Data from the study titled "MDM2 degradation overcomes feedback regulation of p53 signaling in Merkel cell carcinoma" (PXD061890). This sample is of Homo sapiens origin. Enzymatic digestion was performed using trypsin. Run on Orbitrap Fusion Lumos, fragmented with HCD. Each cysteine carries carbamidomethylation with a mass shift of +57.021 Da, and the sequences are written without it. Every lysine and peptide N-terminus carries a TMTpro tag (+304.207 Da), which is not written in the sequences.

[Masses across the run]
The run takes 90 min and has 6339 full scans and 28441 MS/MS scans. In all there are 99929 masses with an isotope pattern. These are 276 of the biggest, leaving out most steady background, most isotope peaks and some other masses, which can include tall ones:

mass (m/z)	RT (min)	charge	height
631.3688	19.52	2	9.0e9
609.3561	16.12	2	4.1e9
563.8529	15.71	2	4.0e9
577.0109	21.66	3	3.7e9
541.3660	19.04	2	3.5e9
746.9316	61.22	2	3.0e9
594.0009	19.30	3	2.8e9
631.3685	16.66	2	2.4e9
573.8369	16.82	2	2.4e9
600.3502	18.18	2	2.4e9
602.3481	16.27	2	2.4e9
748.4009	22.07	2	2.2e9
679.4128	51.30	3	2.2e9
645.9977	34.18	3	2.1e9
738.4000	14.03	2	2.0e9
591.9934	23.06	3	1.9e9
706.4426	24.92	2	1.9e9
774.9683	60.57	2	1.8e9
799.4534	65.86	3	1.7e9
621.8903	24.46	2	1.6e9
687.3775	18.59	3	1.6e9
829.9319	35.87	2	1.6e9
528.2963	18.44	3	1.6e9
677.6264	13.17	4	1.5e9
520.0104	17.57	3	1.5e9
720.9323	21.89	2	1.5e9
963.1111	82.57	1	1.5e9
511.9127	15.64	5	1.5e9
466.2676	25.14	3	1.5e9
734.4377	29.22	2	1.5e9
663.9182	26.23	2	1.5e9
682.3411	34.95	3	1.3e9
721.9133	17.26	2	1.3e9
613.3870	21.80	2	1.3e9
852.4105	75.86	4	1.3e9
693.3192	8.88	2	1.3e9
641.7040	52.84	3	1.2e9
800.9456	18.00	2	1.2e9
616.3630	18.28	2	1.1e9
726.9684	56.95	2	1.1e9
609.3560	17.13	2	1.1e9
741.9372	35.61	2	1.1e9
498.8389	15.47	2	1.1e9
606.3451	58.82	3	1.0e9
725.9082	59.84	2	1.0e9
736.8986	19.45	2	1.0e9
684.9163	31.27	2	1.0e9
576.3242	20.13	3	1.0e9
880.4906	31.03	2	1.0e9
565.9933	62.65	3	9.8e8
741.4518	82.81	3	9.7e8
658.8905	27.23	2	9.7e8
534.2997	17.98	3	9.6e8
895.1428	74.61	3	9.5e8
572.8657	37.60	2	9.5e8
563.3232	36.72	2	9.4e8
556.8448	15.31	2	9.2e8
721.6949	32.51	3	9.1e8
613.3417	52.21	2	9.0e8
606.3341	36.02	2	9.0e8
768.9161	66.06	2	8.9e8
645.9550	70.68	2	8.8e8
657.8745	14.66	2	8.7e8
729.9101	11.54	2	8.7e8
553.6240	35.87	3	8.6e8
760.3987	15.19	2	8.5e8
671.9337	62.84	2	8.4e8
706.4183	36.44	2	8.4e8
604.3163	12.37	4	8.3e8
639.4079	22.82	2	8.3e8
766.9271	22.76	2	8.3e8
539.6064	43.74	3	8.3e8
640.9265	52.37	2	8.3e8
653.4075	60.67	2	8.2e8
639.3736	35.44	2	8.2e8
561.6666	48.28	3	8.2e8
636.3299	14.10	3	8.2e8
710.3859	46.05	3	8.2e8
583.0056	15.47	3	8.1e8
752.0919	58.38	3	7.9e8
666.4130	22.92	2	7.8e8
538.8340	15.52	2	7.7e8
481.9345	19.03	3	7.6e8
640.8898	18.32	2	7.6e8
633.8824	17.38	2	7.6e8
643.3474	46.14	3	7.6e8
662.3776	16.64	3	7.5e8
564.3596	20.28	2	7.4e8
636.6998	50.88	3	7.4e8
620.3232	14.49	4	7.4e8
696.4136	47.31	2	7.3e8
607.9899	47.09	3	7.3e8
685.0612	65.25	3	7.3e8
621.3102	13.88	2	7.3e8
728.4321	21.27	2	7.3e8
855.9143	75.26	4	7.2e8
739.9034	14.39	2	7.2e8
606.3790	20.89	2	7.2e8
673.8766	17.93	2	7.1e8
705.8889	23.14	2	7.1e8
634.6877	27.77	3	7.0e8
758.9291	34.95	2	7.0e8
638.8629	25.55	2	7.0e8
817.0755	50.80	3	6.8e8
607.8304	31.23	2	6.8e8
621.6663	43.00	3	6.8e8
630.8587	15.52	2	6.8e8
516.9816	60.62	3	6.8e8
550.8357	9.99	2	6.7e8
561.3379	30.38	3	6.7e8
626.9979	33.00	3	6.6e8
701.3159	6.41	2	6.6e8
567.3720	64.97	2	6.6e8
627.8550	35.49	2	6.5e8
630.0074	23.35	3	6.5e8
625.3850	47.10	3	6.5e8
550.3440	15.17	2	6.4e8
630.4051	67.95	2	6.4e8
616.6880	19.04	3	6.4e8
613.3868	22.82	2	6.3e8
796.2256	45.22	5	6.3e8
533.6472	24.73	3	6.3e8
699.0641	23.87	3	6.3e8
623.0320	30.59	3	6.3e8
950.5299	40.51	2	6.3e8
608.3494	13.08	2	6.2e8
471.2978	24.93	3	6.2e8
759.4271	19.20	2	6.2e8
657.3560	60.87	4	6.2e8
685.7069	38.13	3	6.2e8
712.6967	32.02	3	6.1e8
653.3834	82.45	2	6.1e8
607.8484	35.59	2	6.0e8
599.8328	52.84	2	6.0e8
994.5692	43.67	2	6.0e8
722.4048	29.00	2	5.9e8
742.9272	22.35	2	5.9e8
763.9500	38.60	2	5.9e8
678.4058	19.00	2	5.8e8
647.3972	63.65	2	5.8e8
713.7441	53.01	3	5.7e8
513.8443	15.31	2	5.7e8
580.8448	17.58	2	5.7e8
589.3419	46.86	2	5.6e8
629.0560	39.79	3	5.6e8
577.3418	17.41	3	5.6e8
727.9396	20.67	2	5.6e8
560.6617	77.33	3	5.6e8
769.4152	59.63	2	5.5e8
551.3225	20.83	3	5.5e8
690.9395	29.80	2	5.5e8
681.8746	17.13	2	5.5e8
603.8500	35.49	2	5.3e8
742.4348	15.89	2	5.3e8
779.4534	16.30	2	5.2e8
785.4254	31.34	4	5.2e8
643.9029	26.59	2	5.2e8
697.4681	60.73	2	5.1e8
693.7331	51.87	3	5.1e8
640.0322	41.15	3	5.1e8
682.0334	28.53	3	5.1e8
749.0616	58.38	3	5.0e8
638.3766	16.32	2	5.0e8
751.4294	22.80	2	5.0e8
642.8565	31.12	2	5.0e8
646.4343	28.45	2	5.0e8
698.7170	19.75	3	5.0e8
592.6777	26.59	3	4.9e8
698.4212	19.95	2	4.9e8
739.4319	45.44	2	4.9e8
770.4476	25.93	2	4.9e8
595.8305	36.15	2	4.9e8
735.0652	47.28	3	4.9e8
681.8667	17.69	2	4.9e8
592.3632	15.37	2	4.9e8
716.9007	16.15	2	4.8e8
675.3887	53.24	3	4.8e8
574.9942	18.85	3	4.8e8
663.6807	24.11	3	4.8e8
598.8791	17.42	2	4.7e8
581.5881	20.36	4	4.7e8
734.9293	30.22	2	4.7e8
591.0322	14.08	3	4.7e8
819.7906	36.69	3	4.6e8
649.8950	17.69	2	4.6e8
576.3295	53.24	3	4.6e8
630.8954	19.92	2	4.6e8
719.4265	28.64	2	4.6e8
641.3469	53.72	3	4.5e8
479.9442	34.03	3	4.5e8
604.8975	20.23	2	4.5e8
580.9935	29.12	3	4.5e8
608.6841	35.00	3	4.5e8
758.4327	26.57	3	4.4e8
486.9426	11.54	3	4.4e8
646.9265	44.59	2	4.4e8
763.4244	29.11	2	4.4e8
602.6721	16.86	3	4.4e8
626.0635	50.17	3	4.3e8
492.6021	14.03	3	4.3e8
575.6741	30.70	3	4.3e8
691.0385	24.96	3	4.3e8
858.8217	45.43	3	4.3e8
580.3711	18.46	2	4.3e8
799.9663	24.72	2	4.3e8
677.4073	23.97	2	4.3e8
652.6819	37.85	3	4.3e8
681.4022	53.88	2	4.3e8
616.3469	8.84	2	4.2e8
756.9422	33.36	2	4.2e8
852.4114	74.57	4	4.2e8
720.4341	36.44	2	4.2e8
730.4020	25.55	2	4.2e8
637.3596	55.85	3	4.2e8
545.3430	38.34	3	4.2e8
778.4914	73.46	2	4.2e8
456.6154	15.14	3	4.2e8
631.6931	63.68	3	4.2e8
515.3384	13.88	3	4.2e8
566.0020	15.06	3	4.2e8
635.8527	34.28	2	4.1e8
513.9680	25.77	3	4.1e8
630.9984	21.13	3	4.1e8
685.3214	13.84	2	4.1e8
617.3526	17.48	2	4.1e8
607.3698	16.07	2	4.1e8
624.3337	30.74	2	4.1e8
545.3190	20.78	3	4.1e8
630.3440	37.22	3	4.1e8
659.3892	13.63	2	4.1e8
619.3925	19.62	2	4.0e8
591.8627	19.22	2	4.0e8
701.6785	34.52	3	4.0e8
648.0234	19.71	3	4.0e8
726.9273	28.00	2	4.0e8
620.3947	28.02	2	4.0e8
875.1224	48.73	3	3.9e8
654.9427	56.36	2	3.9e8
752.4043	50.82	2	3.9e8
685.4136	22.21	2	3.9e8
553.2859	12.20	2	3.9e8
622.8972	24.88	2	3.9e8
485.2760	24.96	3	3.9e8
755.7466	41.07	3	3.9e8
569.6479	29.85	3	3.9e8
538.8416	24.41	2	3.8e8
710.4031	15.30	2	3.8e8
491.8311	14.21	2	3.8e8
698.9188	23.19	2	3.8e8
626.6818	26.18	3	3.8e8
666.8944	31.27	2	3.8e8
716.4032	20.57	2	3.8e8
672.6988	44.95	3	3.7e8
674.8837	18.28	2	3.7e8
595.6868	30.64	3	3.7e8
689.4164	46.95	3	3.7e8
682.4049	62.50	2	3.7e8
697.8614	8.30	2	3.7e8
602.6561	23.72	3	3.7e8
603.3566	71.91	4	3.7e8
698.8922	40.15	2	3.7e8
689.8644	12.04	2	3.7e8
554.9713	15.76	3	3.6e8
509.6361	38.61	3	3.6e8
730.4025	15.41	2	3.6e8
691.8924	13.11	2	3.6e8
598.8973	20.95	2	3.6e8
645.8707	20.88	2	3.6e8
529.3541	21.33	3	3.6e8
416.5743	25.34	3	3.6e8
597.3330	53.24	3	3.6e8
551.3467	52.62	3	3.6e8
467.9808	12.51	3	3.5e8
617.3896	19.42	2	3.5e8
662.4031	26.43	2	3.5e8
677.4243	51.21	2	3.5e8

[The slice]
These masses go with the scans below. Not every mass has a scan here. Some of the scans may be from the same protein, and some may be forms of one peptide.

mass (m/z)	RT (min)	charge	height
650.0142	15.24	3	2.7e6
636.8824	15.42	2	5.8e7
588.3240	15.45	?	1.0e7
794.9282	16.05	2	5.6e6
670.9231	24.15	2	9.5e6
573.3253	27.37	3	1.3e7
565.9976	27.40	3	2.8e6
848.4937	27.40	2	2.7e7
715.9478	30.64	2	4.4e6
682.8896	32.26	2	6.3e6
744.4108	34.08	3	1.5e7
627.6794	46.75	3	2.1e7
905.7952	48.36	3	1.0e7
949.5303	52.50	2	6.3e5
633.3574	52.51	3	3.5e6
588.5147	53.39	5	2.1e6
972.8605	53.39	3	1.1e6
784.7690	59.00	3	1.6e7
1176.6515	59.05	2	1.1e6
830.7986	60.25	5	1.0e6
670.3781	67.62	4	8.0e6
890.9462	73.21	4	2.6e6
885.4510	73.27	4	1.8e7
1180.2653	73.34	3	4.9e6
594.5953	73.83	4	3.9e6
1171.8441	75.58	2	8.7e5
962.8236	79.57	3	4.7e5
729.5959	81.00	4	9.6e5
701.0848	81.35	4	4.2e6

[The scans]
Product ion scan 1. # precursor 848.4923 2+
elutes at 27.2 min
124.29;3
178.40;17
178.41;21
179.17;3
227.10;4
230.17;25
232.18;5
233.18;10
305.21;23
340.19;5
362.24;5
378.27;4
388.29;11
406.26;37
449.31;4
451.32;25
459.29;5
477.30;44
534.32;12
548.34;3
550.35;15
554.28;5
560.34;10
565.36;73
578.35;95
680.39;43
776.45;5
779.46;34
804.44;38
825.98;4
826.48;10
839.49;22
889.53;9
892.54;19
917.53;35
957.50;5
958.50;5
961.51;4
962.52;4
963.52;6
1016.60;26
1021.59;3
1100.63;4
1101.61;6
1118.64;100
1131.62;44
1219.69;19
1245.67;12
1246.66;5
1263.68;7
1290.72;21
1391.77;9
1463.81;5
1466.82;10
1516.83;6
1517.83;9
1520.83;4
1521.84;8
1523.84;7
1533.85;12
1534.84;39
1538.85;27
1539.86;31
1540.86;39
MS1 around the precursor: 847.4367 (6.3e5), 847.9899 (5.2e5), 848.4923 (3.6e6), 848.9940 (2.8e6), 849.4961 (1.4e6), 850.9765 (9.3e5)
Rank 1: TATPEIVDNK
ID confidence: 99%
Assignments: 227.10 = internal PE | 305.21 = whole tag | 340.19 = internal PEI | 378.27 = a1 | 406.26 = b1 | 449.31 = a2 | 451.32 = y1 | 459.29 = b2-H2O | 477.30 = b2 | 548.34 = y2-NH3 | 550.35 = a3 | 554.28 = internal PEIVD | 560.34 = b3-H2O | 565.36 = y2 | 578.35 = b3 | 680.39 = y3 | 776.45 = a5 | 779.46 = y4 | 804.44 = b5 | 839.49 = parent-H2O(2+) | 889.53 = a6 | 892.54 = y5 | 917.53 = b6 | 1016.60 = b7 | 1021.59 = y6 | 1100.63 = y7-H2O | 1101.61 = y7-NH3 | 1118.64 = y7 | 1131.62 = b8 | 1219.69 = y8 | 1245.67 = b9 | 1290.72 = y9

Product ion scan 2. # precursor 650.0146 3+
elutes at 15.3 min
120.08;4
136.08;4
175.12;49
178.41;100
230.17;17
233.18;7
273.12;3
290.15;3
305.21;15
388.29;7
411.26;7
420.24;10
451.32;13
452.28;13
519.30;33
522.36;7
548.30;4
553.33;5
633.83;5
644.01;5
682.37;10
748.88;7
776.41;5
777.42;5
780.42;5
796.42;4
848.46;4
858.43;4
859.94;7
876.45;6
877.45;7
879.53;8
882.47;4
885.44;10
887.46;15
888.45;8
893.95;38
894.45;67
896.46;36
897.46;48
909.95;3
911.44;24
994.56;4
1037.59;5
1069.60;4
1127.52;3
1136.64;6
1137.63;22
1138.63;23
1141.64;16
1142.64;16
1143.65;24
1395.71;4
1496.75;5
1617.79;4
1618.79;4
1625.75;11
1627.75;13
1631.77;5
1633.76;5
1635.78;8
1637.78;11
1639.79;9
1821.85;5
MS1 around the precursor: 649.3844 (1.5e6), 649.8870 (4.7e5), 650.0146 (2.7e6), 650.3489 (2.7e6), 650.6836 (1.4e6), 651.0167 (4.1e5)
Rank 1: FTENDSEKVDR
ID confidence: 99%
Assignments: 120.08 = imm. F | 175.12 = y1 | 273.12 = y2-NH3 | 290.15 = y2 | 305.21 = whole tag | 411.26 = y4(2+) | 452.28 = b1 | 519.30 = y6(2+) | 553.33 = b2 | 633.83 = y8(2+) | 644.01 = parent-H2O(3+) | 682.37 = b3 | 748.88 = y10(2+) | 780.42 = b8(2+) | 796.42 = b4 | 887.46 = b10(2+) | 911.44 = b5 | 1037.59 = y6 | 1127.52 = b7 | 1395.71 = y9 | 1496.75 = y10

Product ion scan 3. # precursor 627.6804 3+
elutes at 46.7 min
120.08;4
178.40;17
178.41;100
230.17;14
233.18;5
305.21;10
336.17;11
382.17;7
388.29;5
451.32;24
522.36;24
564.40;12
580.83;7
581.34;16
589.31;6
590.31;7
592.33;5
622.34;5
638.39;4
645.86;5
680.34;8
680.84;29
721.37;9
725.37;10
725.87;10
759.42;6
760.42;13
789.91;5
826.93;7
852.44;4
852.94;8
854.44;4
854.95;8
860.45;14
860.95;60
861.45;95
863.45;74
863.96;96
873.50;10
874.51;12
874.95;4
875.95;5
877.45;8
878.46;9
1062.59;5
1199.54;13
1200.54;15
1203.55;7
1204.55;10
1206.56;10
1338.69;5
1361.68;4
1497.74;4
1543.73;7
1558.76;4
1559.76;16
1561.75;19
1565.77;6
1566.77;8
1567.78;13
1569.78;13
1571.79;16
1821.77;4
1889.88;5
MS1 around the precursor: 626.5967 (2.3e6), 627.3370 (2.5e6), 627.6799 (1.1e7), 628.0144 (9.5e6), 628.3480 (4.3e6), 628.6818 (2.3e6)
Rank 1: TGEEVGFVVDAK with a sodium ion in place of a proton (+21.982 Da); the site is not settled
ID confidence: 40%
Assignments: 120.08 = imm. F | 305.21 = whole tag | 451.32 = y1 | 522.36 = y2 | 580.83 = y8(2+) | 592.33 = b3 | 721.37 = b4 | 877.45 = b6 | 878.46 = b6 isotope

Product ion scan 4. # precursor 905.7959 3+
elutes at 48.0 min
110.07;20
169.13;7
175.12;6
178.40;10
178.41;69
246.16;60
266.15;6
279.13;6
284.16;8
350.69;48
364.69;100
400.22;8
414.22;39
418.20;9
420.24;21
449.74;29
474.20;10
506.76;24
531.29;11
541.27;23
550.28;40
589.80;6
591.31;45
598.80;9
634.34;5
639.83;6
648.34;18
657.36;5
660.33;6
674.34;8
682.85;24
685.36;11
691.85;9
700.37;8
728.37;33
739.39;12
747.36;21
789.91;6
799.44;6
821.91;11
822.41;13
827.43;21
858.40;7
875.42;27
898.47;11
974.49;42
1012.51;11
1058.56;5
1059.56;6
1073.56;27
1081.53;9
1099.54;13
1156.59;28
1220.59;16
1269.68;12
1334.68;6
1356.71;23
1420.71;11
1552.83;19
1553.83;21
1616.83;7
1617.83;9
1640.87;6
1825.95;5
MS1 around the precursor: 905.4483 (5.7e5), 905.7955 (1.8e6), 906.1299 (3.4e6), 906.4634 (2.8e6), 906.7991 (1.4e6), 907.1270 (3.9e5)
Rank 1: N[Deamidated]GNHVANSPVSIM[Oxidation]VVQSEIGDAR
ID confidence: 99%
Assignments: 110.07 = imm. H | 175.12 = y1 | 246.16 = y2 | 266.15 = y5(2+) | 284.16 = internal SPV | 364.69 = b4(2+) | 414.22 = b5(2+) | 418.20 = y4 | 420.24 = b1 | 449.74 = b6(2+) | 506.76 = b7(2+) | 531.29 = y5 | 541.27 = b8-H2O(2+) | 550.28 = b8(2+) | 589.80 = b9-H2O(2+) | 591.31 = b3 | 598.80 = b9(2+) | 639.83 = b10-NH3(2+) | 648.34 = b10(2+) | 660.33 = y6 | 682.85 = b11-H2O(2+) | 691.85 = b11(2+) | 700.37 = a4 | 728.37 = b4 | 739.39 = b12-H2O(2+) | 747.36 = y7 | 799.44 = a5 | 821.91 = b13(2+) | 822.41 = b13(2+) isotope | 827.43 = b5 | 858.40 = y8-NH3 | 875.42 = y8 | 898.47 = b6 | 974.49 = y9 | 1012.51 = b7 | 1073.56 = y10 | 1081.53 = b8-H2O | 1099.54 = b8 | 1156.59 = y11-CH4SO | 1220.59 = y11 | 1269.68 = y12-CH4SO | 1356.71 = y13-CH4SO | 1420.71 = y13 | 1552.83 = y15-CH4SO | 1553.83 = y15-CH4SO isotope | 1616.83 = y15 | 1617.83 = y15 isotope

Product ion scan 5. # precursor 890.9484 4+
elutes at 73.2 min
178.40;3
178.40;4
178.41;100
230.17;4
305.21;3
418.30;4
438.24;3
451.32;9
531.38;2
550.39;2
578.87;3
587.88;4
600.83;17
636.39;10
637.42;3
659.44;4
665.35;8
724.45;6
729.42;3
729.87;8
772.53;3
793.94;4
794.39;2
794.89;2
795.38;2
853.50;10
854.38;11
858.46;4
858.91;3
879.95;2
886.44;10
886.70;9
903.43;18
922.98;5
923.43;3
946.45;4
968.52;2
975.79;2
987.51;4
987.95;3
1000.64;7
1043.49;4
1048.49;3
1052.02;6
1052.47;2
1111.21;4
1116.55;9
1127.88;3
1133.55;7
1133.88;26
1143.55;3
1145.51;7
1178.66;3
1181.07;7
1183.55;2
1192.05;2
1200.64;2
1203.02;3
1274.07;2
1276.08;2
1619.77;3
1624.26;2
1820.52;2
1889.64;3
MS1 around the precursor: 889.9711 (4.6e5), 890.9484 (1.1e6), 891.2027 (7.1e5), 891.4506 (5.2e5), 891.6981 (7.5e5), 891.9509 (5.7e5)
Rank 1: LLQIIDRDGEEEEEEEEPLDESSVK, carrying a sodium ion in place of a proton (+21.982 Da) at an undetermined site
ID confidence: 90%
Assignments: 305.21 = whole tag | 418.30 = b1 | 438.24 = y5(2+) | 451.32 = y1 | 531.38 = b2 | 550.39 = y2 | 578.87 = b7(2+) | 600.83 = y8(2+) | 636.39 = b8(2+) | 637.42 = y3 | 659.44 = b3 | 665.35 = y9(2+) | 724.45 = y4 | 729.42 = b10(2+) | 729.87 = y10(2+) | 772.53 = b4 | 793.94 = b11(2+) | 794.39 = y11(2+) | 794.89 = y11(2+) isotope | 854.38 = y19(3+) | 858.46 = b12(2+) | 858.91 = y12(2+) | 886.44 = parent-H2O(4+) | 886.70 = parent-NH3(4+) | 922.98 = b13(2+) | 923.43 = y13(2+) | 987.51 = b14(2+) | 987.95 = y14(2+) | 1000.64 = b6 | 1048.49 = y24(3+) | 1052.02 = b15(2+) | 1052.47 = y15(2+) | 1116.55 = b16(2+) | 1145.51 = y17(2+) | 1181.07 = b17(2+) | 1200.64 = y8 | 1203.02 = y18(2+)

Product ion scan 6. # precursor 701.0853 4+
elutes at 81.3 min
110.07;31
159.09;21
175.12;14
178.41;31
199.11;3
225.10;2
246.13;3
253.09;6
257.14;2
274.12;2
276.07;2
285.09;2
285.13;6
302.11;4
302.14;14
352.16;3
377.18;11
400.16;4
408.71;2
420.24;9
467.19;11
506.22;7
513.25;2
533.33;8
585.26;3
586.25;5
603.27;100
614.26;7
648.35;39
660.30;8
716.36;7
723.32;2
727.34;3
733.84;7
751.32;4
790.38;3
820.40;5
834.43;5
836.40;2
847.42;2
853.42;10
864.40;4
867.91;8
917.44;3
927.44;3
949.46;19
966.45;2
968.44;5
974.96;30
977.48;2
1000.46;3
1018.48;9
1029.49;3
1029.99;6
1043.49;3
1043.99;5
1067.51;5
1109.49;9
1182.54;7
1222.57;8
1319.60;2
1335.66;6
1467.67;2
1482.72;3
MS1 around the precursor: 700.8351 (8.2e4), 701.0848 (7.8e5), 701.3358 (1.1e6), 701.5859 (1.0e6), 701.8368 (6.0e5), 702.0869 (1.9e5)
Rank 1: DLDWDCLIFHDVDHIPESDR
ID confidence: 99%
Assignments: 110.07 = imm. H | 159.09 = imm. W | 175.12 = y1 | 225.10 = internal HD-CO | 246.13 = internal CL-CO | 253.09 = internal HD | 257.14 = internal FH-CO | 274.12 = internal CL | 276.07 = internal DC | 285.13 = internal FH | 302.11 = internal DW | 302.14 = y5(2+) | 352.16 = internal HDV | 377.18 = y3 | 400.16 = internal FHD | 420.24 = b1 | 467.19 = internal HDVD | 506.22 = y4 | 513.25 = internal IFHD | 533.33 = b2 | 585.26 = y5-H2O | 586.25 = y5-NH3 | 603.27 = y5 | 648.35 = b3 | 660.30 = y11(2+) | 716.36 = y6 | 733.84 = y12(2+) | 790.38 = y13(2+) | 834.43 = b4 | 853.42 = y7 | 867.91 = b11(2+) | 917.44 = b12(2+) | 949.46 = b5 | 968.44 = y8 | 974.96 = b13(2+) | 1043.49 = b14(2+) | 1043.99 = b14(2+) isotope | 1067.51 = y9 | 1109.49 = b6 | 1182.54 = y10 | 1222.57 = b7 | 1319.60 = y11 | 1335.66 = b8 | 1482.72 = b9

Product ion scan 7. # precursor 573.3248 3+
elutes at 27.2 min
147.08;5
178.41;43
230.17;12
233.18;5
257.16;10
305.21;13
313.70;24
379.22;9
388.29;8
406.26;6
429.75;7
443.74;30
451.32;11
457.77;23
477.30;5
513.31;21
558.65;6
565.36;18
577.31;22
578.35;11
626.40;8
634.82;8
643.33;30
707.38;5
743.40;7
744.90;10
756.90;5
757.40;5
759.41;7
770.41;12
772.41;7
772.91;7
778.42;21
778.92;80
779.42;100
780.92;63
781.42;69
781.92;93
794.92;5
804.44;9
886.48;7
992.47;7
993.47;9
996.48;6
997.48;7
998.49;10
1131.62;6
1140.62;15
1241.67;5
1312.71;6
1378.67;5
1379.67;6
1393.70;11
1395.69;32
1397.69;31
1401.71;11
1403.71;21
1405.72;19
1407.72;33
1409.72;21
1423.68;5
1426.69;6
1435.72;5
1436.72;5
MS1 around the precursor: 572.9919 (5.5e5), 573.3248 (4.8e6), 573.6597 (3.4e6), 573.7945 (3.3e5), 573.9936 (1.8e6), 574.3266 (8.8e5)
Rank 1: TATPEIVDNK with a sodium ion in place of a proton (+21.982 Da); the site is not settled
ID confidence: 40%
Assignments: 305.21 = whole tag | 406.26 = b1 | 451.32 = y1 | 457.77 = y5(2+) | 477.30 = b2 | 565.36 = y2 | 578.35 = b3 | 804.44 = b5 | 1140.62 = y7 | 1241.67 = y8 | 1312.71 = y9

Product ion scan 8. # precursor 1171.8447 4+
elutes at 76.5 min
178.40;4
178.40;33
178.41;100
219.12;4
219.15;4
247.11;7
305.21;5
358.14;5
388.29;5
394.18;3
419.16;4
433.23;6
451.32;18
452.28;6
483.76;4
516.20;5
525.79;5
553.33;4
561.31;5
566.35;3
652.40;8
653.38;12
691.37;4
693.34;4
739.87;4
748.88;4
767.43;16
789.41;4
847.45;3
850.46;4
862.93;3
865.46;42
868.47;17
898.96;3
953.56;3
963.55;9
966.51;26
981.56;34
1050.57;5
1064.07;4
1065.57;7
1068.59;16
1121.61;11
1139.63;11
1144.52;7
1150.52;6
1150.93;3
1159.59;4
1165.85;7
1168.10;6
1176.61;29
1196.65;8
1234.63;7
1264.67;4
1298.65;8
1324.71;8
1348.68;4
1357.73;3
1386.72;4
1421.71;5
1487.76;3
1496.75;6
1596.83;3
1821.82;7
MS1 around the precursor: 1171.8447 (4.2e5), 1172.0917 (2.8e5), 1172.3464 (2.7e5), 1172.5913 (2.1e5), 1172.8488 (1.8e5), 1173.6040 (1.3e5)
Rank 1: FTVDTISAGQGDVM[Oxidation]VFVEDPEGNKEEAQVTPDSDK picked at isotope +1
ID confidence: 99%
Assignments: 219.12 = internal VM[Oxidation]-CO | 247.11 = internal VM[Oxidation] | 305.21 = whole tag | 358.14 = internal GQGD | 394.18 = internal M[Oxidation]VF | 419.16 = internal GDVM[Oxidation] | 433.23 = y5(2+) | 451.32 = y1 | 452.28 = b1 | 483.76 = y6(2+) | 553.33 = b2 | 566.35 = y2 | 652.40 = b3 | 653.38 = y3 | 767.43 = b4 | 847.45 = y5-H2O | 850.46 = b5-H2O | 865.46 = y5 | 868.47 = b5 | 953.56 = a6 | 963.55 = b6-H2O | 966.51 = y6 | 981.56 = b6 | 1050.57 = b7-H2O | 1065.57 = y7 | 1068.59 = b7 | 1121.61 = b8-H2O | 1139.63 = b8 | 1168.10 = y16-NH3(2+) | 1176.61 = y16(2+) | 1196.65 = b9 | 1264.67 = y9 | 1298.65 = y18(2+) | 1324.71 = b10 | 1421.71 = y20(2+) | 1496.75 = b12

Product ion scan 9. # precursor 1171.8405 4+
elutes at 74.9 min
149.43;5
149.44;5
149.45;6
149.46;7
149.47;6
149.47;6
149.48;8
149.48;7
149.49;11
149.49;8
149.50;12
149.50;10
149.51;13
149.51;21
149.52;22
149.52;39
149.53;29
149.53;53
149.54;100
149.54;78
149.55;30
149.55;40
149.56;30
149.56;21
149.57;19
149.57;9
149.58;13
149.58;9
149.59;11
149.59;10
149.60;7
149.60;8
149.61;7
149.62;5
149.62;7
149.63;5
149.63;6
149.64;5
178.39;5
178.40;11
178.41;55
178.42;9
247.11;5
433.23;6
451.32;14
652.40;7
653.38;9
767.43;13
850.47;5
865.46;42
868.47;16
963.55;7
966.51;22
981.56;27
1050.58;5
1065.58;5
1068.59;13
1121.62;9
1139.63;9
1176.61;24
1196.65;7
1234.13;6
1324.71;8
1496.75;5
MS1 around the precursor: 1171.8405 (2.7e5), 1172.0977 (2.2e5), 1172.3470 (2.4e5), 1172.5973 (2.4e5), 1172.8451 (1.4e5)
Rank 1: FTVDTISAGQGDVM[Oxidation]VFVEDPEGNKEEAQVTPDSDK picked at isotope +1
ID confidence: 85%
Assignments: 433.23 = y5(2+) | 451.32 = y1 | 652.40 = b3 | 653.38 = y3 | 767.43 = b4 | 850.47 = b5-H2O | 865.46 = y5 | 868.47 = b5 | 963.55 = b6-H2O | 966.51 = y6 | 981.56 = b6 | 1050.58 = b7-H2O | 1065.58 = y7 | 1068.59 = b7 | 1121.62 = b8-H2O | 1139.63 = b8 | 1176.61 = y16(2+) | 1196.65 = b9 | 1234.13 = y17(2+) | 1324.71 = b10 | 1496.75 = b12

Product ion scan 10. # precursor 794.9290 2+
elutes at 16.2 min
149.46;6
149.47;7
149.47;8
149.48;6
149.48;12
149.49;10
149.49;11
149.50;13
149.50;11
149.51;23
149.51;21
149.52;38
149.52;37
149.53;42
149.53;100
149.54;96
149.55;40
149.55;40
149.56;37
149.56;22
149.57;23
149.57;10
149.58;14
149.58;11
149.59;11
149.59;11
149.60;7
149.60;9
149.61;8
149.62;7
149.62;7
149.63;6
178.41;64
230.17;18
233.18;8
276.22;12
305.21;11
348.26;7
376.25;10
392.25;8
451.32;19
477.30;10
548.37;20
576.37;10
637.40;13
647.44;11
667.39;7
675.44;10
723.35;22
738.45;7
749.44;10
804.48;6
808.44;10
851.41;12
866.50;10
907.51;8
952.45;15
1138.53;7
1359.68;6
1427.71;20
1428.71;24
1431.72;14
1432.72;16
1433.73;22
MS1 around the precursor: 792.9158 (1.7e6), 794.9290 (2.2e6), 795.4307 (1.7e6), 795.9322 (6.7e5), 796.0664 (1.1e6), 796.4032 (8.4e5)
Rank 1: SSEDQTWK
ID confidence: 90%
Assignments: 305.21 = whole tag | 392.25 = b1 | 451.32 = y1 | 637.40 = y2 | 723.35 = b4 | 738.45 = y3 | 851.41 = b5 | 866.50 = y4 | 952.45 = b6 | 1138.53 = b7

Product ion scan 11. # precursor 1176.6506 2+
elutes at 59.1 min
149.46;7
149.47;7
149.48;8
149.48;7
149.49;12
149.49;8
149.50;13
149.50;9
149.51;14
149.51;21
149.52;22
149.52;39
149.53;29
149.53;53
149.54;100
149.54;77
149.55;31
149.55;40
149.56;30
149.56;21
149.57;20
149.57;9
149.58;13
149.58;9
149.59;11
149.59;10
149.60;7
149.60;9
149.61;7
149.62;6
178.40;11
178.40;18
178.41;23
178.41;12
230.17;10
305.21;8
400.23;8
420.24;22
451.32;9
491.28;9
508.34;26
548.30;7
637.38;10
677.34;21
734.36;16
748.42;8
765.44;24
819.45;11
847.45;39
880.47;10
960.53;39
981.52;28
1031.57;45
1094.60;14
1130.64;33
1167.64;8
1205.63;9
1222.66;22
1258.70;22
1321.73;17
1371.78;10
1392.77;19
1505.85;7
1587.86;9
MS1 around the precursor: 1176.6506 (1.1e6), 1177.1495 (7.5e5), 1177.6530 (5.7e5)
Rank 1: DAGEGLLAVQITDQEGK
ID confidence: 99%
Assignments: 305.21 = whole tag | 420.24 = b1 | 451.32 = y1 | 491.28 = b2 | 508.34 = y2 | 548.30 = b3 | 637.38 = y3 | 677.34 = b4 | 734.36 = b5 | 748.42 = y4-NH3 | 765.44 = y4 | 819.45 = a6 | 847.45 = b6 | 880.47 = y5 | 960.53 = b7 | 981.52 = y6 | 1031.57 = b8 | 1094.60 = y7 | 1130.64 = b9 | 1167.64 = parent-H2O(2+) | 1205.63 = y8-NH3 | 1222.66 = y8 | 1258.70 = b10 | 1321.73 = y9 | 1371.78 = b11 | 1392.77 = y10 | 1505.85 = y11 | 1587.86 = b13

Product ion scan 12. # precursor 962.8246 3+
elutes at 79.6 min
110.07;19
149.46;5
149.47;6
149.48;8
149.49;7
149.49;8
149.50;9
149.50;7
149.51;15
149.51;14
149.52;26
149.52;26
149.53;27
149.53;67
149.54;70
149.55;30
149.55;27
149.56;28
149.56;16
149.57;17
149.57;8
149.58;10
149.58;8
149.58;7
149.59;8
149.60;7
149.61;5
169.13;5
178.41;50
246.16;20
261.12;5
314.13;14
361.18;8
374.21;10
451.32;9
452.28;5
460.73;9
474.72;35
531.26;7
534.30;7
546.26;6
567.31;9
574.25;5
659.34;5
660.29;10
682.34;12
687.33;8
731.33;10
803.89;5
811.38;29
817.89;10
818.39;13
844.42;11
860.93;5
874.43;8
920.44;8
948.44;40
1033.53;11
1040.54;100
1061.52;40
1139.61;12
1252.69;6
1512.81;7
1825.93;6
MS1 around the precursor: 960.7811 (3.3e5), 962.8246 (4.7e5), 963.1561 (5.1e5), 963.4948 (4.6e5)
Rank 1: FN[Deamidated]DEHIPESPYLVPVIAPSDDAR
ID confidence: 99%
Assignments: 110.07 = imm. H | 246.16 = y2 | 314.13 = internal PES | 361.18 = y3 | 374.21 = internal PYL | 452.28 = b1 | 474.72 = b5(2+) | 531.26 = b6(2+) | 567.31 = b2 | 574.25 = internal PESPY | 660.29 = y6 | 682.34 = b3 | 687.33 = internal PESPYL | 731.33 = y7 | 811.38 = b4 | 817.89 = b11(2+) | 818.39 = b11(2+) isotope | 844.42 = y8 | 874.43 = b12(2+) | 920.44 = a5 | 948.44 = b5 | 1033.53 = a6 | 1040.54 = y10 | 1061.52 = b6 | 1139.61 = y11 | 1252.69 = y12 | 1512.81 = y14 | 1825.93 = y17

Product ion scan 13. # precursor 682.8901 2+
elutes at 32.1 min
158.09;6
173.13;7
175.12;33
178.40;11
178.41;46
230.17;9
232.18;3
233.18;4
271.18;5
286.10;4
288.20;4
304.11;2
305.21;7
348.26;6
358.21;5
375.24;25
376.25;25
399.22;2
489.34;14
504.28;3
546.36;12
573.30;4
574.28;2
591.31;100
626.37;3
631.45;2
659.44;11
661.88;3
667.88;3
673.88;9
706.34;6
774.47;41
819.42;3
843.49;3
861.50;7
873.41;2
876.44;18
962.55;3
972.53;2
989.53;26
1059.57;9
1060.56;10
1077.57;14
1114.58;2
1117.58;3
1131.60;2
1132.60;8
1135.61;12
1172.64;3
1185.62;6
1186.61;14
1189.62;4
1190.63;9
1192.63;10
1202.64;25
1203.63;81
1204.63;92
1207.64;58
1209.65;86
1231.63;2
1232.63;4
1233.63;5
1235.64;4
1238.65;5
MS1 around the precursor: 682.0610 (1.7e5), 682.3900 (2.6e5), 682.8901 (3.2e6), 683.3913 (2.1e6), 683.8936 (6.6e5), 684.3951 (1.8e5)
Rank 1: ALGLDSESIR
ID confidence: 99%
Assignments: 158.09 = y1-NH3 | 175.12 = y1 | 271.18 = y2-NH3 | 286.10 = internal SES-H2O | 288.20 = y2 | 304.11 = internal SES | 305.21 = whole tag | 348.26 = a1 | 358.21 = y3-NH3 | 375.24 = y3 | 376.25 = b1 | 399.22 = internal LGLD | 489.34 = b2 | 504.28 = y4 | 546.36 = b3 | 573.30 = y5-H2O | 574.28 = y5-NH3 | 591.31 = y5 | 631.45 = a4 | 659.44 = b4 | 673.88 = parent-H2O(2+) | 706.34 = y6 | 774.47 = b5 | 819.42 = y7 | 843.49 = b6-H2O | 861.50 = b6 | 876.44 = y8 | 972.53 = b7-H2O | 989.53 = y9 | 1059.57 = b8-H2O | 1060.56 = b8-H2O isotope | 1077.57 = b8 | 1172.64 = b9-H2O

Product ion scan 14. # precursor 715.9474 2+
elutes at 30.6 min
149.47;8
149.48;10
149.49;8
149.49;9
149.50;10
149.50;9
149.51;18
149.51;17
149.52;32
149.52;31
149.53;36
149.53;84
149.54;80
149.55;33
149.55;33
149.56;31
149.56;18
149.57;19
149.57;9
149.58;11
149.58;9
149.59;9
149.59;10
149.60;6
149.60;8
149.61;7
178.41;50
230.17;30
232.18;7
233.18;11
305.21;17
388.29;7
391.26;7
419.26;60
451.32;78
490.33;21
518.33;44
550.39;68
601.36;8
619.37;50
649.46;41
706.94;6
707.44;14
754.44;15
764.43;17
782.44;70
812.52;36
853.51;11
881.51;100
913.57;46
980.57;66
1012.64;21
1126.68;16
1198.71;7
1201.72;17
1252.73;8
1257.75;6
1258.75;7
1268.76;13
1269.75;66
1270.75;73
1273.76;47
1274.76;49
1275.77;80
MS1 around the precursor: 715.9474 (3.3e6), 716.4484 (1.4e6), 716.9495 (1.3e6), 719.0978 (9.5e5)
Rank 1: NVTYVVK
ID confidence: 99%
Assignments: 305.21 = whole tag | 391.26 = a1 | 419.26 = b1 | 451.32 = y1 | 490.33 = a2 | 518.33 = b2 | 550.39 = y2 | 601.36 = b3-H2O | 619.37 = b3 | 649.46 = y3 | 706.94 = parent-H2O(2+) | 707.44 = parent-NH3(2+) | 754.44 = a4 | 764.43 = b4-H2O | 782.44 = b4 | 812.52 = y4 | 853.51 = a5 | 881.51 = b5 | 913.57 = y5 | 980.57 = b6 | 1012.64 = y6

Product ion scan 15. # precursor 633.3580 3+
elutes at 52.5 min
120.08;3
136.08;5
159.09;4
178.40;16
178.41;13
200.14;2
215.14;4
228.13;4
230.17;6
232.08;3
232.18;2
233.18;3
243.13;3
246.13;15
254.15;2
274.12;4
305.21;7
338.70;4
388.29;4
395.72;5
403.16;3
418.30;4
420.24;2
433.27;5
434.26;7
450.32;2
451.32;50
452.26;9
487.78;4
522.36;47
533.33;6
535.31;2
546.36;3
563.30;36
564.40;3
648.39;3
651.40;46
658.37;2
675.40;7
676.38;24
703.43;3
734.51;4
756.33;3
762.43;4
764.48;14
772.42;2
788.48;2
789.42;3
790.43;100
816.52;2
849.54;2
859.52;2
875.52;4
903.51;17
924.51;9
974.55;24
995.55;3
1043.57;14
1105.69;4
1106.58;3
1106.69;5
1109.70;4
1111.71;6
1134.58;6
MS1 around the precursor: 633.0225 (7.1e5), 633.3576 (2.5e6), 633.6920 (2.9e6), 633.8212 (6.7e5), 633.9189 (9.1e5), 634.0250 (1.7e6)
Rank 1: EEINIACIEAK
ID confidence: 99%
Assignments: 200.14 = internal IN-CO | 215.14 = internal EI-CO | 228.13 = internal IN | 232.08 = internal AC | 243.13 = internal EI | 246.13 = internal CI-CO | 274.12 = internal CI | 305.21 = whole tag | 403.16 = internal CIE | 434.26 = b1 | 451.32 = y1 | 522.36 = y2 | 535.31 = a2 | 563.30 = b2 | 648.39 = a3 | 651.40 = y3 | 658.37 = b3-H2O | 676.38 = b3 | 762.43 = a4 | 764.48 = y4 | 772.42 = b4-H2O | 790.43 = b4 | 875.52 = a5 | 903.51 = b5 | 924.51 = y5 | 974.55 = b6 | 995.55 = y6 | 1106.58 = a7 | 1134.58 = b7

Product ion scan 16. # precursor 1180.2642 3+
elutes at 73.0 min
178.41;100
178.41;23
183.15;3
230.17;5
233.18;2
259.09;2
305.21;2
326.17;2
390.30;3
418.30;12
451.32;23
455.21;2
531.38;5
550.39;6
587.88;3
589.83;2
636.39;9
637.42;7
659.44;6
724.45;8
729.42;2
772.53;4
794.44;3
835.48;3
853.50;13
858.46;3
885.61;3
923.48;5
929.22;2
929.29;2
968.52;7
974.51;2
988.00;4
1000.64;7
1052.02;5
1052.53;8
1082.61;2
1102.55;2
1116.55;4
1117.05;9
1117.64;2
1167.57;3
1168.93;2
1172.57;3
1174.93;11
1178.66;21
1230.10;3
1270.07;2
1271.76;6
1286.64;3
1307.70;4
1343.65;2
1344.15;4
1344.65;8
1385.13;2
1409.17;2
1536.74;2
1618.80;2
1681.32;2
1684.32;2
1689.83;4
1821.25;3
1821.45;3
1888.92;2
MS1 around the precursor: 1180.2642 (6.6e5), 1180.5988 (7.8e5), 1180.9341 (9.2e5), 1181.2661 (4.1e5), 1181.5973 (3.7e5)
Compared with scan 5, this peptide measures about 21.99 Da lighter. Recurring here: scan 5's b10(2+), b12(2+), b15(2+), b16(2+), y1, y2, y3 and y4. Moved by the same mass, divided by the ion's charge: scan 5's y8 to 1178.66, y8(2+) to 589.83.
Rank 1: LLQIIDRDGEEEEEEEEPLDESSVK
ID confidence: 99%
Assignments: 259.09 = internal EE | 305.21 = whole tag | 326.17 = internal PLD | 390.30 = a1 | 418.30 = b1 | 451.32 = y1 | 455.21 = internal EPLD | 531.38 = b2 | 550.39 = y2 | 589.83 = y8(2+) | 636.39 = b8(2+) | 637.42 = y3 | 659.44 = b3 | 724.45 = y4 | 729.42 = b10(2+) | 772.53 = b4 | 835.48 = y5-H2O | 853.50 = y5 | 858.46 = b12(2+) | 885.61 = b5 | 968.52 = y6 | 1000.64 = b6 | 1052.02 = b15(2+) | 1052.53 = b15(2+) isotope | 1116.55 = b16(2+) | 1117.05 = b16(2+) isotope | 1178.66 = y8 | 1270.07 = y19(2+) | 1271.76 = b8 | 1307.70 = y9 | 1343.65 = b20(2+) | 1344.15 = b20(2+) isotope | 1344.65 = b20(2+) 2nd isotope

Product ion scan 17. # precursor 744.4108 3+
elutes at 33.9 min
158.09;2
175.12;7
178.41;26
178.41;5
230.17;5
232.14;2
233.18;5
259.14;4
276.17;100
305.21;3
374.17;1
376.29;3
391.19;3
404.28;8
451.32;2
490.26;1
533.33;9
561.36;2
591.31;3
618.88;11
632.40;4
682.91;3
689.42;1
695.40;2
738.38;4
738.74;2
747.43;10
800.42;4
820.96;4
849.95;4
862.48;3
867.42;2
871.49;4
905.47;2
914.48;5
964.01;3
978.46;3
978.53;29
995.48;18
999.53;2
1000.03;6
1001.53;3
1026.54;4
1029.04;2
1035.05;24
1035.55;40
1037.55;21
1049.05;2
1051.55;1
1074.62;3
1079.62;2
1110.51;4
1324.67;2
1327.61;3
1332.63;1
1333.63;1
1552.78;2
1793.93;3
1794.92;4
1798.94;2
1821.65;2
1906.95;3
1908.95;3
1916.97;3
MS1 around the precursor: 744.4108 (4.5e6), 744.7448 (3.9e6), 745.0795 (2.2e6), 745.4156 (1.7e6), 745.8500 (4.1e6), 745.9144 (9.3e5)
Rank 1: VEVGKDQEFTVDTR
ID confidence: 99%
Assignments: 158.09 = y1-NH3 | 175.12 = y1 | 259.14 = y2-NH3 | 276.17 = y2 | 305.21 = whole tag | 374.17 = y3-NH3 | 376.29 = a1 | 391.19 = y3 | 404.28 = b1 | 490.26 = y4 | 533.33 = b2 | 561.36 = b5(2+) | 591.31 = y5 | 618.88 = b6(2+) | 632.40 = b3 | 682.91 = b7(2+) | 689.42 = b4 | 738.38 = y6 | 738.74 = parent-NH3(3+) | 747.43 = b8(2+) | 800.42 = y11(2+) | 820.96 = b9(2+) | 849.95 = y12(2+) | 862.48 = b10-H2O(2+) | 867.42 = y7 | 871.49 = b10(2+) | 905.47 = y13-H2O(2+) | 914.48 = y13(2+) | 978.46 = y8-NH3 | 978.53 = b12(2+) | 995.48 = y8 | 1110.51 = y9

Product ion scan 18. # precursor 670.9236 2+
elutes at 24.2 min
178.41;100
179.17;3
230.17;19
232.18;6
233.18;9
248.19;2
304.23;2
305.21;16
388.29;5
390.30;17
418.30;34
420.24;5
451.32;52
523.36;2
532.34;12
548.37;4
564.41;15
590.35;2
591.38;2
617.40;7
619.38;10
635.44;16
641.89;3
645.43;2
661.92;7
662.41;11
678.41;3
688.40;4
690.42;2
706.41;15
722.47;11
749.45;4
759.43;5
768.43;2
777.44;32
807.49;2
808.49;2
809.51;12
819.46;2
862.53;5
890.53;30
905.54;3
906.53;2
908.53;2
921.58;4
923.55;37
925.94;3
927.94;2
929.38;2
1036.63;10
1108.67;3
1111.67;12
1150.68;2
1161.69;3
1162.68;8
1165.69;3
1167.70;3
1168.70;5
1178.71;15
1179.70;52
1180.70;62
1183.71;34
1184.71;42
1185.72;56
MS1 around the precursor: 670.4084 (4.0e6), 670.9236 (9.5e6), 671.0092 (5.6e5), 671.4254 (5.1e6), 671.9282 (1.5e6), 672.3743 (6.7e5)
Rank 1: INSSAIK
ID confidence: 99%
Assignments: 305.21 = whole tag | 390.30 = a1 | 418.30 = b1 | 451.32 = y1 | 532.34 = b2 | 564.41 = y2 | 591.38 = a3 | 619.38 = b3 | 635.44 = y3 | 661.92 = parent-H2O(2+) | 662.41 = parent-NH3(2+) | 678.41 = a4 | 688.40 = b4-H2O | 706.41 = b4 | 722.47 = y4 | 749.45 = a5 | 759.43 = b5-H2O | 777.44 = b5 | 809.51 = y5 | 862.53 = a6 | 890.53 = b6 | 905.54 = y6-H2O | 906.53 = y6-NH3 | 923.55 = y6

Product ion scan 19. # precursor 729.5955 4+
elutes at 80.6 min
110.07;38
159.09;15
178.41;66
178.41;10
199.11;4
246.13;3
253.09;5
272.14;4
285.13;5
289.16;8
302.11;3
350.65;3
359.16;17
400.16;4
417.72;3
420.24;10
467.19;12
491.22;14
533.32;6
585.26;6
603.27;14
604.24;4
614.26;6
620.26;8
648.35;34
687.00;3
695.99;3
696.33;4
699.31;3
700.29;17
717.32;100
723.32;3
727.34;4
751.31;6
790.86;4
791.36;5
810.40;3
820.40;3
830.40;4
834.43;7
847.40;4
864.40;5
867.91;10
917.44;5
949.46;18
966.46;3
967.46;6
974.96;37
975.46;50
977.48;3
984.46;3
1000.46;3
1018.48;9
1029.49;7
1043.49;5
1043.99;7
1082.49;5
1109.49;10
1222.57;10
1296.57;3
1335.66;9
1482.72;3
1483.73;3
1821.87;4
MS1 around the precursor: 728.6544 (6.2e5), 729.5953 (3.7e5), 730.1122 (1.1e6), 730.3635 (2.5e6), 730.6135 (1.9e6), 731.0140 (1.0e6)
Compared with scan 6, the neutral mass is about 114.04 Da heavier. The peaks in common include scan 6's b6, b7, b8, b9, b11(2+), b12(2+), b13(2+) and b14(2+). Moved by the same mass, divided by the ion's charge: scan 6's y1 to 289.16 (y2 here), y3 to 491.22 (y4 here), y4 to 620.26 (y5 here), y5 to 717.32 (y6 here), y5(2+) to 359.16 (y6(2+) here).
Rank 1: DLDWDCLIFHDVDHIPESDRN
ID confidence: 99%
Assignments: 110.07 = imm. H | 159.09 = imm. W | 253.09 = internal HD | 272.14 = y2-NH3 | 285.13 = internal FH | 289.16 = y2 | 302.11 = internal DW | 350.65 = y6-NH3(2+) | 359.16 = y6(2+) | 400.16 = internal FHD | 420.24 = b1 | 467.19 = internal HDVD | 491.22 = y4 | 533.32 = b2 | 585.26 = internal PESDR | 620.26 = y5 | 648.35 = b3 | 695.99 = b14(3+) | 696.33 = b14(3+) isotope | 699.31 = y6-H2O | 700.29 = y6-NH3 | 717.32 = y6 | 790.86 = y13(2+) | 791.36 = y13(2+) isotope | 810.40 = b10(2+) | 830.40 = y7 | 834.43 = b4 | 847.40 = y14(2+) | 867.91 = b11(2+) | 917.44 = b12(2+) | 949.46 = b5 | 967.46 = y8 | 974.96 = b13(2+) | 975.46 = b13(2+) isotope | 1043.49 = b14(2+) | 1043.99 = b14(2+) isotope | 1082.49 = y9 | 1109.49 = b6 | 1222.57 = b7 | 1296.57 = y11 | 1335.66 = b8 | 1482.72 = b9 | 1483.73 = b9 isotope

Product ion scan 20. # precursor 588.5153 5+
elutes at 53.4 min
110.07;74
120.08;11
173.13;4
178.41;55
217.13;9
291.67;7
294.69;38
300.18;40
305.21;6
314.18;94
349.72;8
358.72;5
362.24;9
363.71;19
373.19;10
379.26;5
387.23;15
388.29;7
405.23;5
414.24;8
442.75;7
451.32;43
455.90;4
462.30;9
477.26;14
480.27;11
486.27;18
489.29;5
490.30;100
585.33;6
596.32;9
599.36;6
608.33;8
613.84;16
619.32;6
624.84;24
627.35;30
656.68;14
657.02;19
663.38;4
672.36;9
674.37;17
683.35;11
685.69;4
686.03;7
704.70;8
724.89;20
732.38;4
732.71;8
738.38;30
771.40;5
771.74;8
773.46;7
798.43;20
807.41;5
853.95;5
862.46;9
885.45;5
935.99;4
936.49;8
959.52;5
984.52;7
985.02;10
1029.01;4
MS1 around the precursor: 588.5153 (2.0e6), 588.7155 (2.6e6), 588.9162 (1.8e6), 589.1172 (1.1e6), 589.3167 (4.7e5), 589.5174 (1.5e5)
Rank 1: no confident match

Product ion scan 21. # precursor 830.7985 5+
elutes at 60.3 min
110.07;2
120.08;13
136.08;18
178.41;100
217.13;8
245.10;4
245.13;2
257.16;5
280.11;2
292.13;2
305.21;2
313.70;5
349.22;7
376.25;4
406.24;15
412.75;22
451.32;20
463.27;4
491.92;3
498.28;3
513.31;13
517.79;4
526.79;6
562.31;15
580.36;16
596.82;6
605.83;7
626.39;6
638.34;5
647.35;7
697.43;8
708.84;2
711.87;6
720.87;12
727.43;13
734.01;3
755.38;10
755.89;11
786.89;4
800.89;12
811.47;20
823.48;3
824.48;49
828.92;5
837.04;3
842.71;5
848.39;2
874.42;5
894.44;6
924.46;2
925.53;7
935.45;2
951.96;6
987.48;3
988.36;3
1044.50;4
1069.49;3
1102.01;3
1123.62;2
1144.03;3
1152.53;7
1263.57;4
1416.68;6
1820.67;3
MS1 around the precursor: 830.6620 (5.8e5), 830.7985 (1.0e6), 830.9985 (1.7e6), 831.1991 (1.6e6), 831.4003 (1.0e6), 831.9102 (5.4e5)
Rank 1: AHIANPSGASTECFVTDNADGTYQVEYTPFEK and a sodium ion in place of a proton (+21.982 Da), position not fixed by the fragments
ID confidence: 90%
Assignments: 110.07 = imm. H | 120.08 = imm. F | 136.08 = imm. Y | 217.13 = internal PF-CO | 245.13 = internal PF | 257.16 = b2(2+) | 292.13 = internal YQ | 305.21 = whole tag | 313.70 = b3(2+) | 349.22 = b4(2+) | 376.25 = b1 | 406.24 = b5(2+) | 412.75 = y4(2+) | 451.32 = y1 | 463.27 = y5(2+) | 498.28 = b7(2+) | 513.31 = b2 | 517.79 = b8-H2O(2+) | 526.79 = b8(2+) | 562.31 = b9(2+) | 580.36 = y2 | 596.82 = b10-H2O(2+) | 605.83 = b10(2+) | 626.39 = b3 | 647.35 = b11-H2O(2+) | 697.43 = b4 | 711.87 = b12-H2O(2+) | 720.87 = b12(2+) | 727.43 = y3 | 800.89 = b13(2+) | 811.47 = b5 | 824.48 = y4 | 874.42 = b14(2+) | 925.53 = y5 | 951.96 = y13(2+) | 987.48 = y14(2+) | 1044.50 = y15(2+) | 1102.01 = y16(2+) | 1123.62 = b9 | 1144.03 = y17-NH3(2+) | 1152.53 = y17(2+) | 1263.57 = b22-NH3(2+)

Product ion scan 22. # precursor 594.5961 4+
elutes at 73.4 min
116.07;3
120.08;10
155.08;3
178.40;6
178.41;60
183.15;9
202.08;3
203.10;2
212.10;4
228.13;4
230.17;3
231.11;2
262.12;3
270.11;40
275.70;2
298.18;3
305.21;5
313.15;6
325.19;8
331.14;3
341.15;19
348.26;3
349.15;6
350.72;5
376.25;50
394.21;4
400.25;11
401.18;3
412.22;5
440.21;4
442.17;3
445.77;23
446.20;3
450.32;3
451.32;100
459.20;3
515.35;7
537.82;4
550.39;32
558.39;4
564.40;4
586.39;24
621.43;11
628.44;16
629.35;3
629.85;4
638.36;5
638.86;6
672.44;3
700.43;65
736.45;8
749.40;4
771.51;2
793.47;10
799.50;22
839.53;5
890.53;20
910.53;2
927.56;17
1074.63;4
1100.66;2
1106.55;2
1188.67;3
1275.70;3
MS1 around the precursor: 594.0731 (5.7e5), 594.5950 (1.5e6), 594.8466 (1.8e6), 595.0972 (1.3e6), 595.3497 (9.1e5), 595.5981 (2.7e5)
Rank 1: APLNVQFNSPLPGDAVK
ID confidence: 99%
Assignments: 120.08 = imm. F | 155.08 = internal PG | 202.08 = internal NS | 228.13 = internal LN | 262.12 = internal FN | 270.11 = internal PGD | 275.70 = y2(2+) | 298.18 = internal SPL | 305.21 = whole tag | 325.19 = internal PLN | 331.14 = internal FNS-H2O | 341.15 = internal PGDA | 348.26 = a1 | 349.15 = internal FNS | 376.25 = b1 | 412.22 = internal NSPL | 440.21 = internal PGDAV | 445.77 = y6(2+) | 446.20 = internal FNSP | 451.32 = y1 | 550.39 = y2 | 558.39 = a3 | 586.39 = b3 | 621.43 = y3 | 672.44 = a4 | 700.43 = b4 | 736.45 = y4 | 771.51 = a5 | 793.47 = y5 | 799.50 = b5 | 890.53 = y6 | 910.53 = b6-NH3 | 927.56 = b6 | 1074.63 = b7 | 1100.66 = y8 | 1188.67 = b8 | 1275.70 = b9

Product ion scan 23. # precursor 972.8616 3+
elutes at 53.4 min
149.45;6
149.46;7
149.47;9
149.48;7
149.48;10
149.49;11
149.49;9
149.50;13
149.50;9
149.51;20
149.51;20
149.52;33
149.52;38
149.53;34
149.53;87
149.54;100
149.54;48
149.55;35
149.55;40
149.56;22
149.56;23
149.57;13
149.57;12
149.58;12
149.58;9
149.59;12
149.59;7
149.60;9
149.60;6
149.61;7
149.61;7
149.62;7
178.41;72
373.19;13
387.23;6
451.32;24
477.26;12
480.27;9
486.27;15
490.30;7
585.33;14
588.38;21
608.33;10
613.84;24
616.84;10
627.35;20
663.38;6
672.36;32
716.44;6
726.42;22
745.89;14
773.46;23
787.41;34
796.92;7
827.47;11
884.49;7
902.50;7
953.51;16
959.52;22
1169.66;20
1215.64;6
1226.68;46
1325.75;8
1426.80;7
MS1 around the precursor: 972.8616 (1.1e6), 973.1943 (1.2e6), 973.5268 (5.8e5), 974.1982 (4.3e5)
Rank 1: GQHVTGSPFQFTVGPLGEGGAHK
ID confidence: 99%
Assignments: 373.19 = internal PFQ | 387.23 = y5(2+) | 451.32 = y1 | 477.26 = b7-H2O(2+) | 480.27 = y7(2+) | 486.27 = b7(2+) | 490.30 = b2 | 585.33 = y9(2+) | 588.38 = y2 | 608.33 = b9(2+) | 613.84 = y10(2+) | 627.35 = b3 | 663.38 = y11(2+) | 672.36 = b10(2+) | 716.44 = y4 | 726.42 = b4 | 745.89 = b11(2+) | 773.46 = y5 | 787.41 = b12-H2O(2+) | 827.47 = b5 | 884.49 = b6 | 902.50 = y6 | 953.51 = b7-H2O | 959.52 = y7 | 1169.66 = y9 | 1215.64 = b9 | 1226.68 = y10 | 1325.75 = y11 | 1426.80 = y12

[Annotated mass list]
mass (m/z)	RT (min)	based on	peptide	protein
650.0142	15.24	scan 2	FTENDSEKVDR	CTNNBL1
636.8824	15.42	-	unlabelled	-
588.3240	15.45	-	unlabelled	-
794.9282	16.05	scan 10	SSEDQTWK	ZC3H7B
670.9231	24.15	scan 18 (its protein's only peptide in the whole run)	INSSAIK	MEN1 (rests on one peptide)
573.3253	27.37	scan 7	TATPEIVDNK with a sodium ion in place of a proton (+21.982 Da) (unlocalised) (only a guess)	FLNB, if the peptide is right
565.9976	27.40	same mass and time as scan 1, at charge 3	TATPEIVDNK	FLNB
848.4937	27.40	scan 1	TATPEIVDNK	FLNB
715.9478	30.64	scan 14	NVTYVVK	FLNB
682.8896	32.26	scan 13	ALGLDSESIR	ZC3H7B
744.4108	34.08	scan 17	VEVGKDQEFTVDTR	FLNB
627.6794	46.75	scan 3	TGEEVGFVVDAK and a sodium ion in place of a proton (+21.982 Da), position not fixed by the fragments (only a guess)	FLNB, if the peptide is right
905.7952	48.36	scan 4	N[Deamidated]GNHVANSPVSIM[Oxidation]VVQSEIGDAR	FLNB
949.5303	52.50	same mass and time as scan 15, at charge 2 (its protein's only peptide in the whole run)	EEINIACIEAK	CTNNAL1 (rests on one peptide)
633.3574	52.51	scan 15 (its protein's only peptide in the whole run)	EEINIACIEAK	CTNNAL1 (rests on one peptide)
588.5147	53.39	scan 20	unlabelled	-
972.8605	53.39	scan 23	GQHVTGSPFQFTVGPLGEGGAHK	FLNB
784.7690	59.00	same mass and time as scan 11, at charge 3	DAGEGLLAVQITDQEGK	FLNB
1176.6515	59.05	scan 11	DAGEGLLAVQITDQEGK	FLNB
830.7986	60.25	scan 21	AHIANPSGASTECFVTDNADGTYQVEYTPFEK plus a sodium ion in place of a proton (+21.982 Da), site not determined	FLNB
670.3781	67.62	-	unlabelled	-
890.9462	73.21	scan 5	LLQIIDRDGEEEEEEEEPLDESSVK, carrying a sodium ion in place of a proton (+21.982 Da) at an undetermined site	CTNNBL1
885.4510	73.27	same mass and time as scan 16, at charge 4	LLQIIDRDGEEEEEEEEPLDESSVK	CTNNBL1
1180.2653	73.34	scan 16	LLQIIDRDGEEEEEEEEPLDESSVK	CTNNBL1
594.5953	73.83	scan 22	APLNVQFNSPLPGDAVK	FLNB
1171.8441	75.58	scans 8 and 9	FTVDTISAGQGDVM[Oxidation]VFVEDPEGNKEEAQVTPDSDK picked at isotope +1	FLNB
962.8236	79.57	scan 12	FN[Deamidated]DEHIPESPYLVPVIAPSDDAR	FLNB
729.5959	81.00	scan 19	DLDWDCLIFHDVDHIPESDRN	B4GALT5
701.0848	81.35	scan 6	DLDWDCLIFHDVDHIPESDR	B4GALT5

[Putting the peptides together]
- Scans 1, 4, 8, 9, 11, 12, 14, 17, 21, 22 and 23: 10 peptides of Filamin-B (FLNB, O75369). These scans cover residues 277-311, 878-894, 956-969, 1268-1299, 1546-1562, 1771-1780, 1981-2003, 2173-2195, 2266-2288 and 2570-2576 of its 2602 residues. Scans 3 and 7 may belong here too.
- Scans 2, 5 and 16: 2 peptides of Beta-catenin-like protein 1 (CTNNBL1, Q8WYA6). These scans cover residues 59-83 and 430-440 of its 563 residues.
- Scans 6 and 19: 2 peptides of Beta-1,4-galactosyltransferase 5 (B4GALT5, O43286). These scans cover residues 224-244 of its 388 residues.
- Scans 10 and 13: 2 peptides of Zinc finger CCCH domain-containing protein 7B (ZC3H7B, Q9UGR2). These scans cover residues 108-117 and 460-467 of its 977 residues.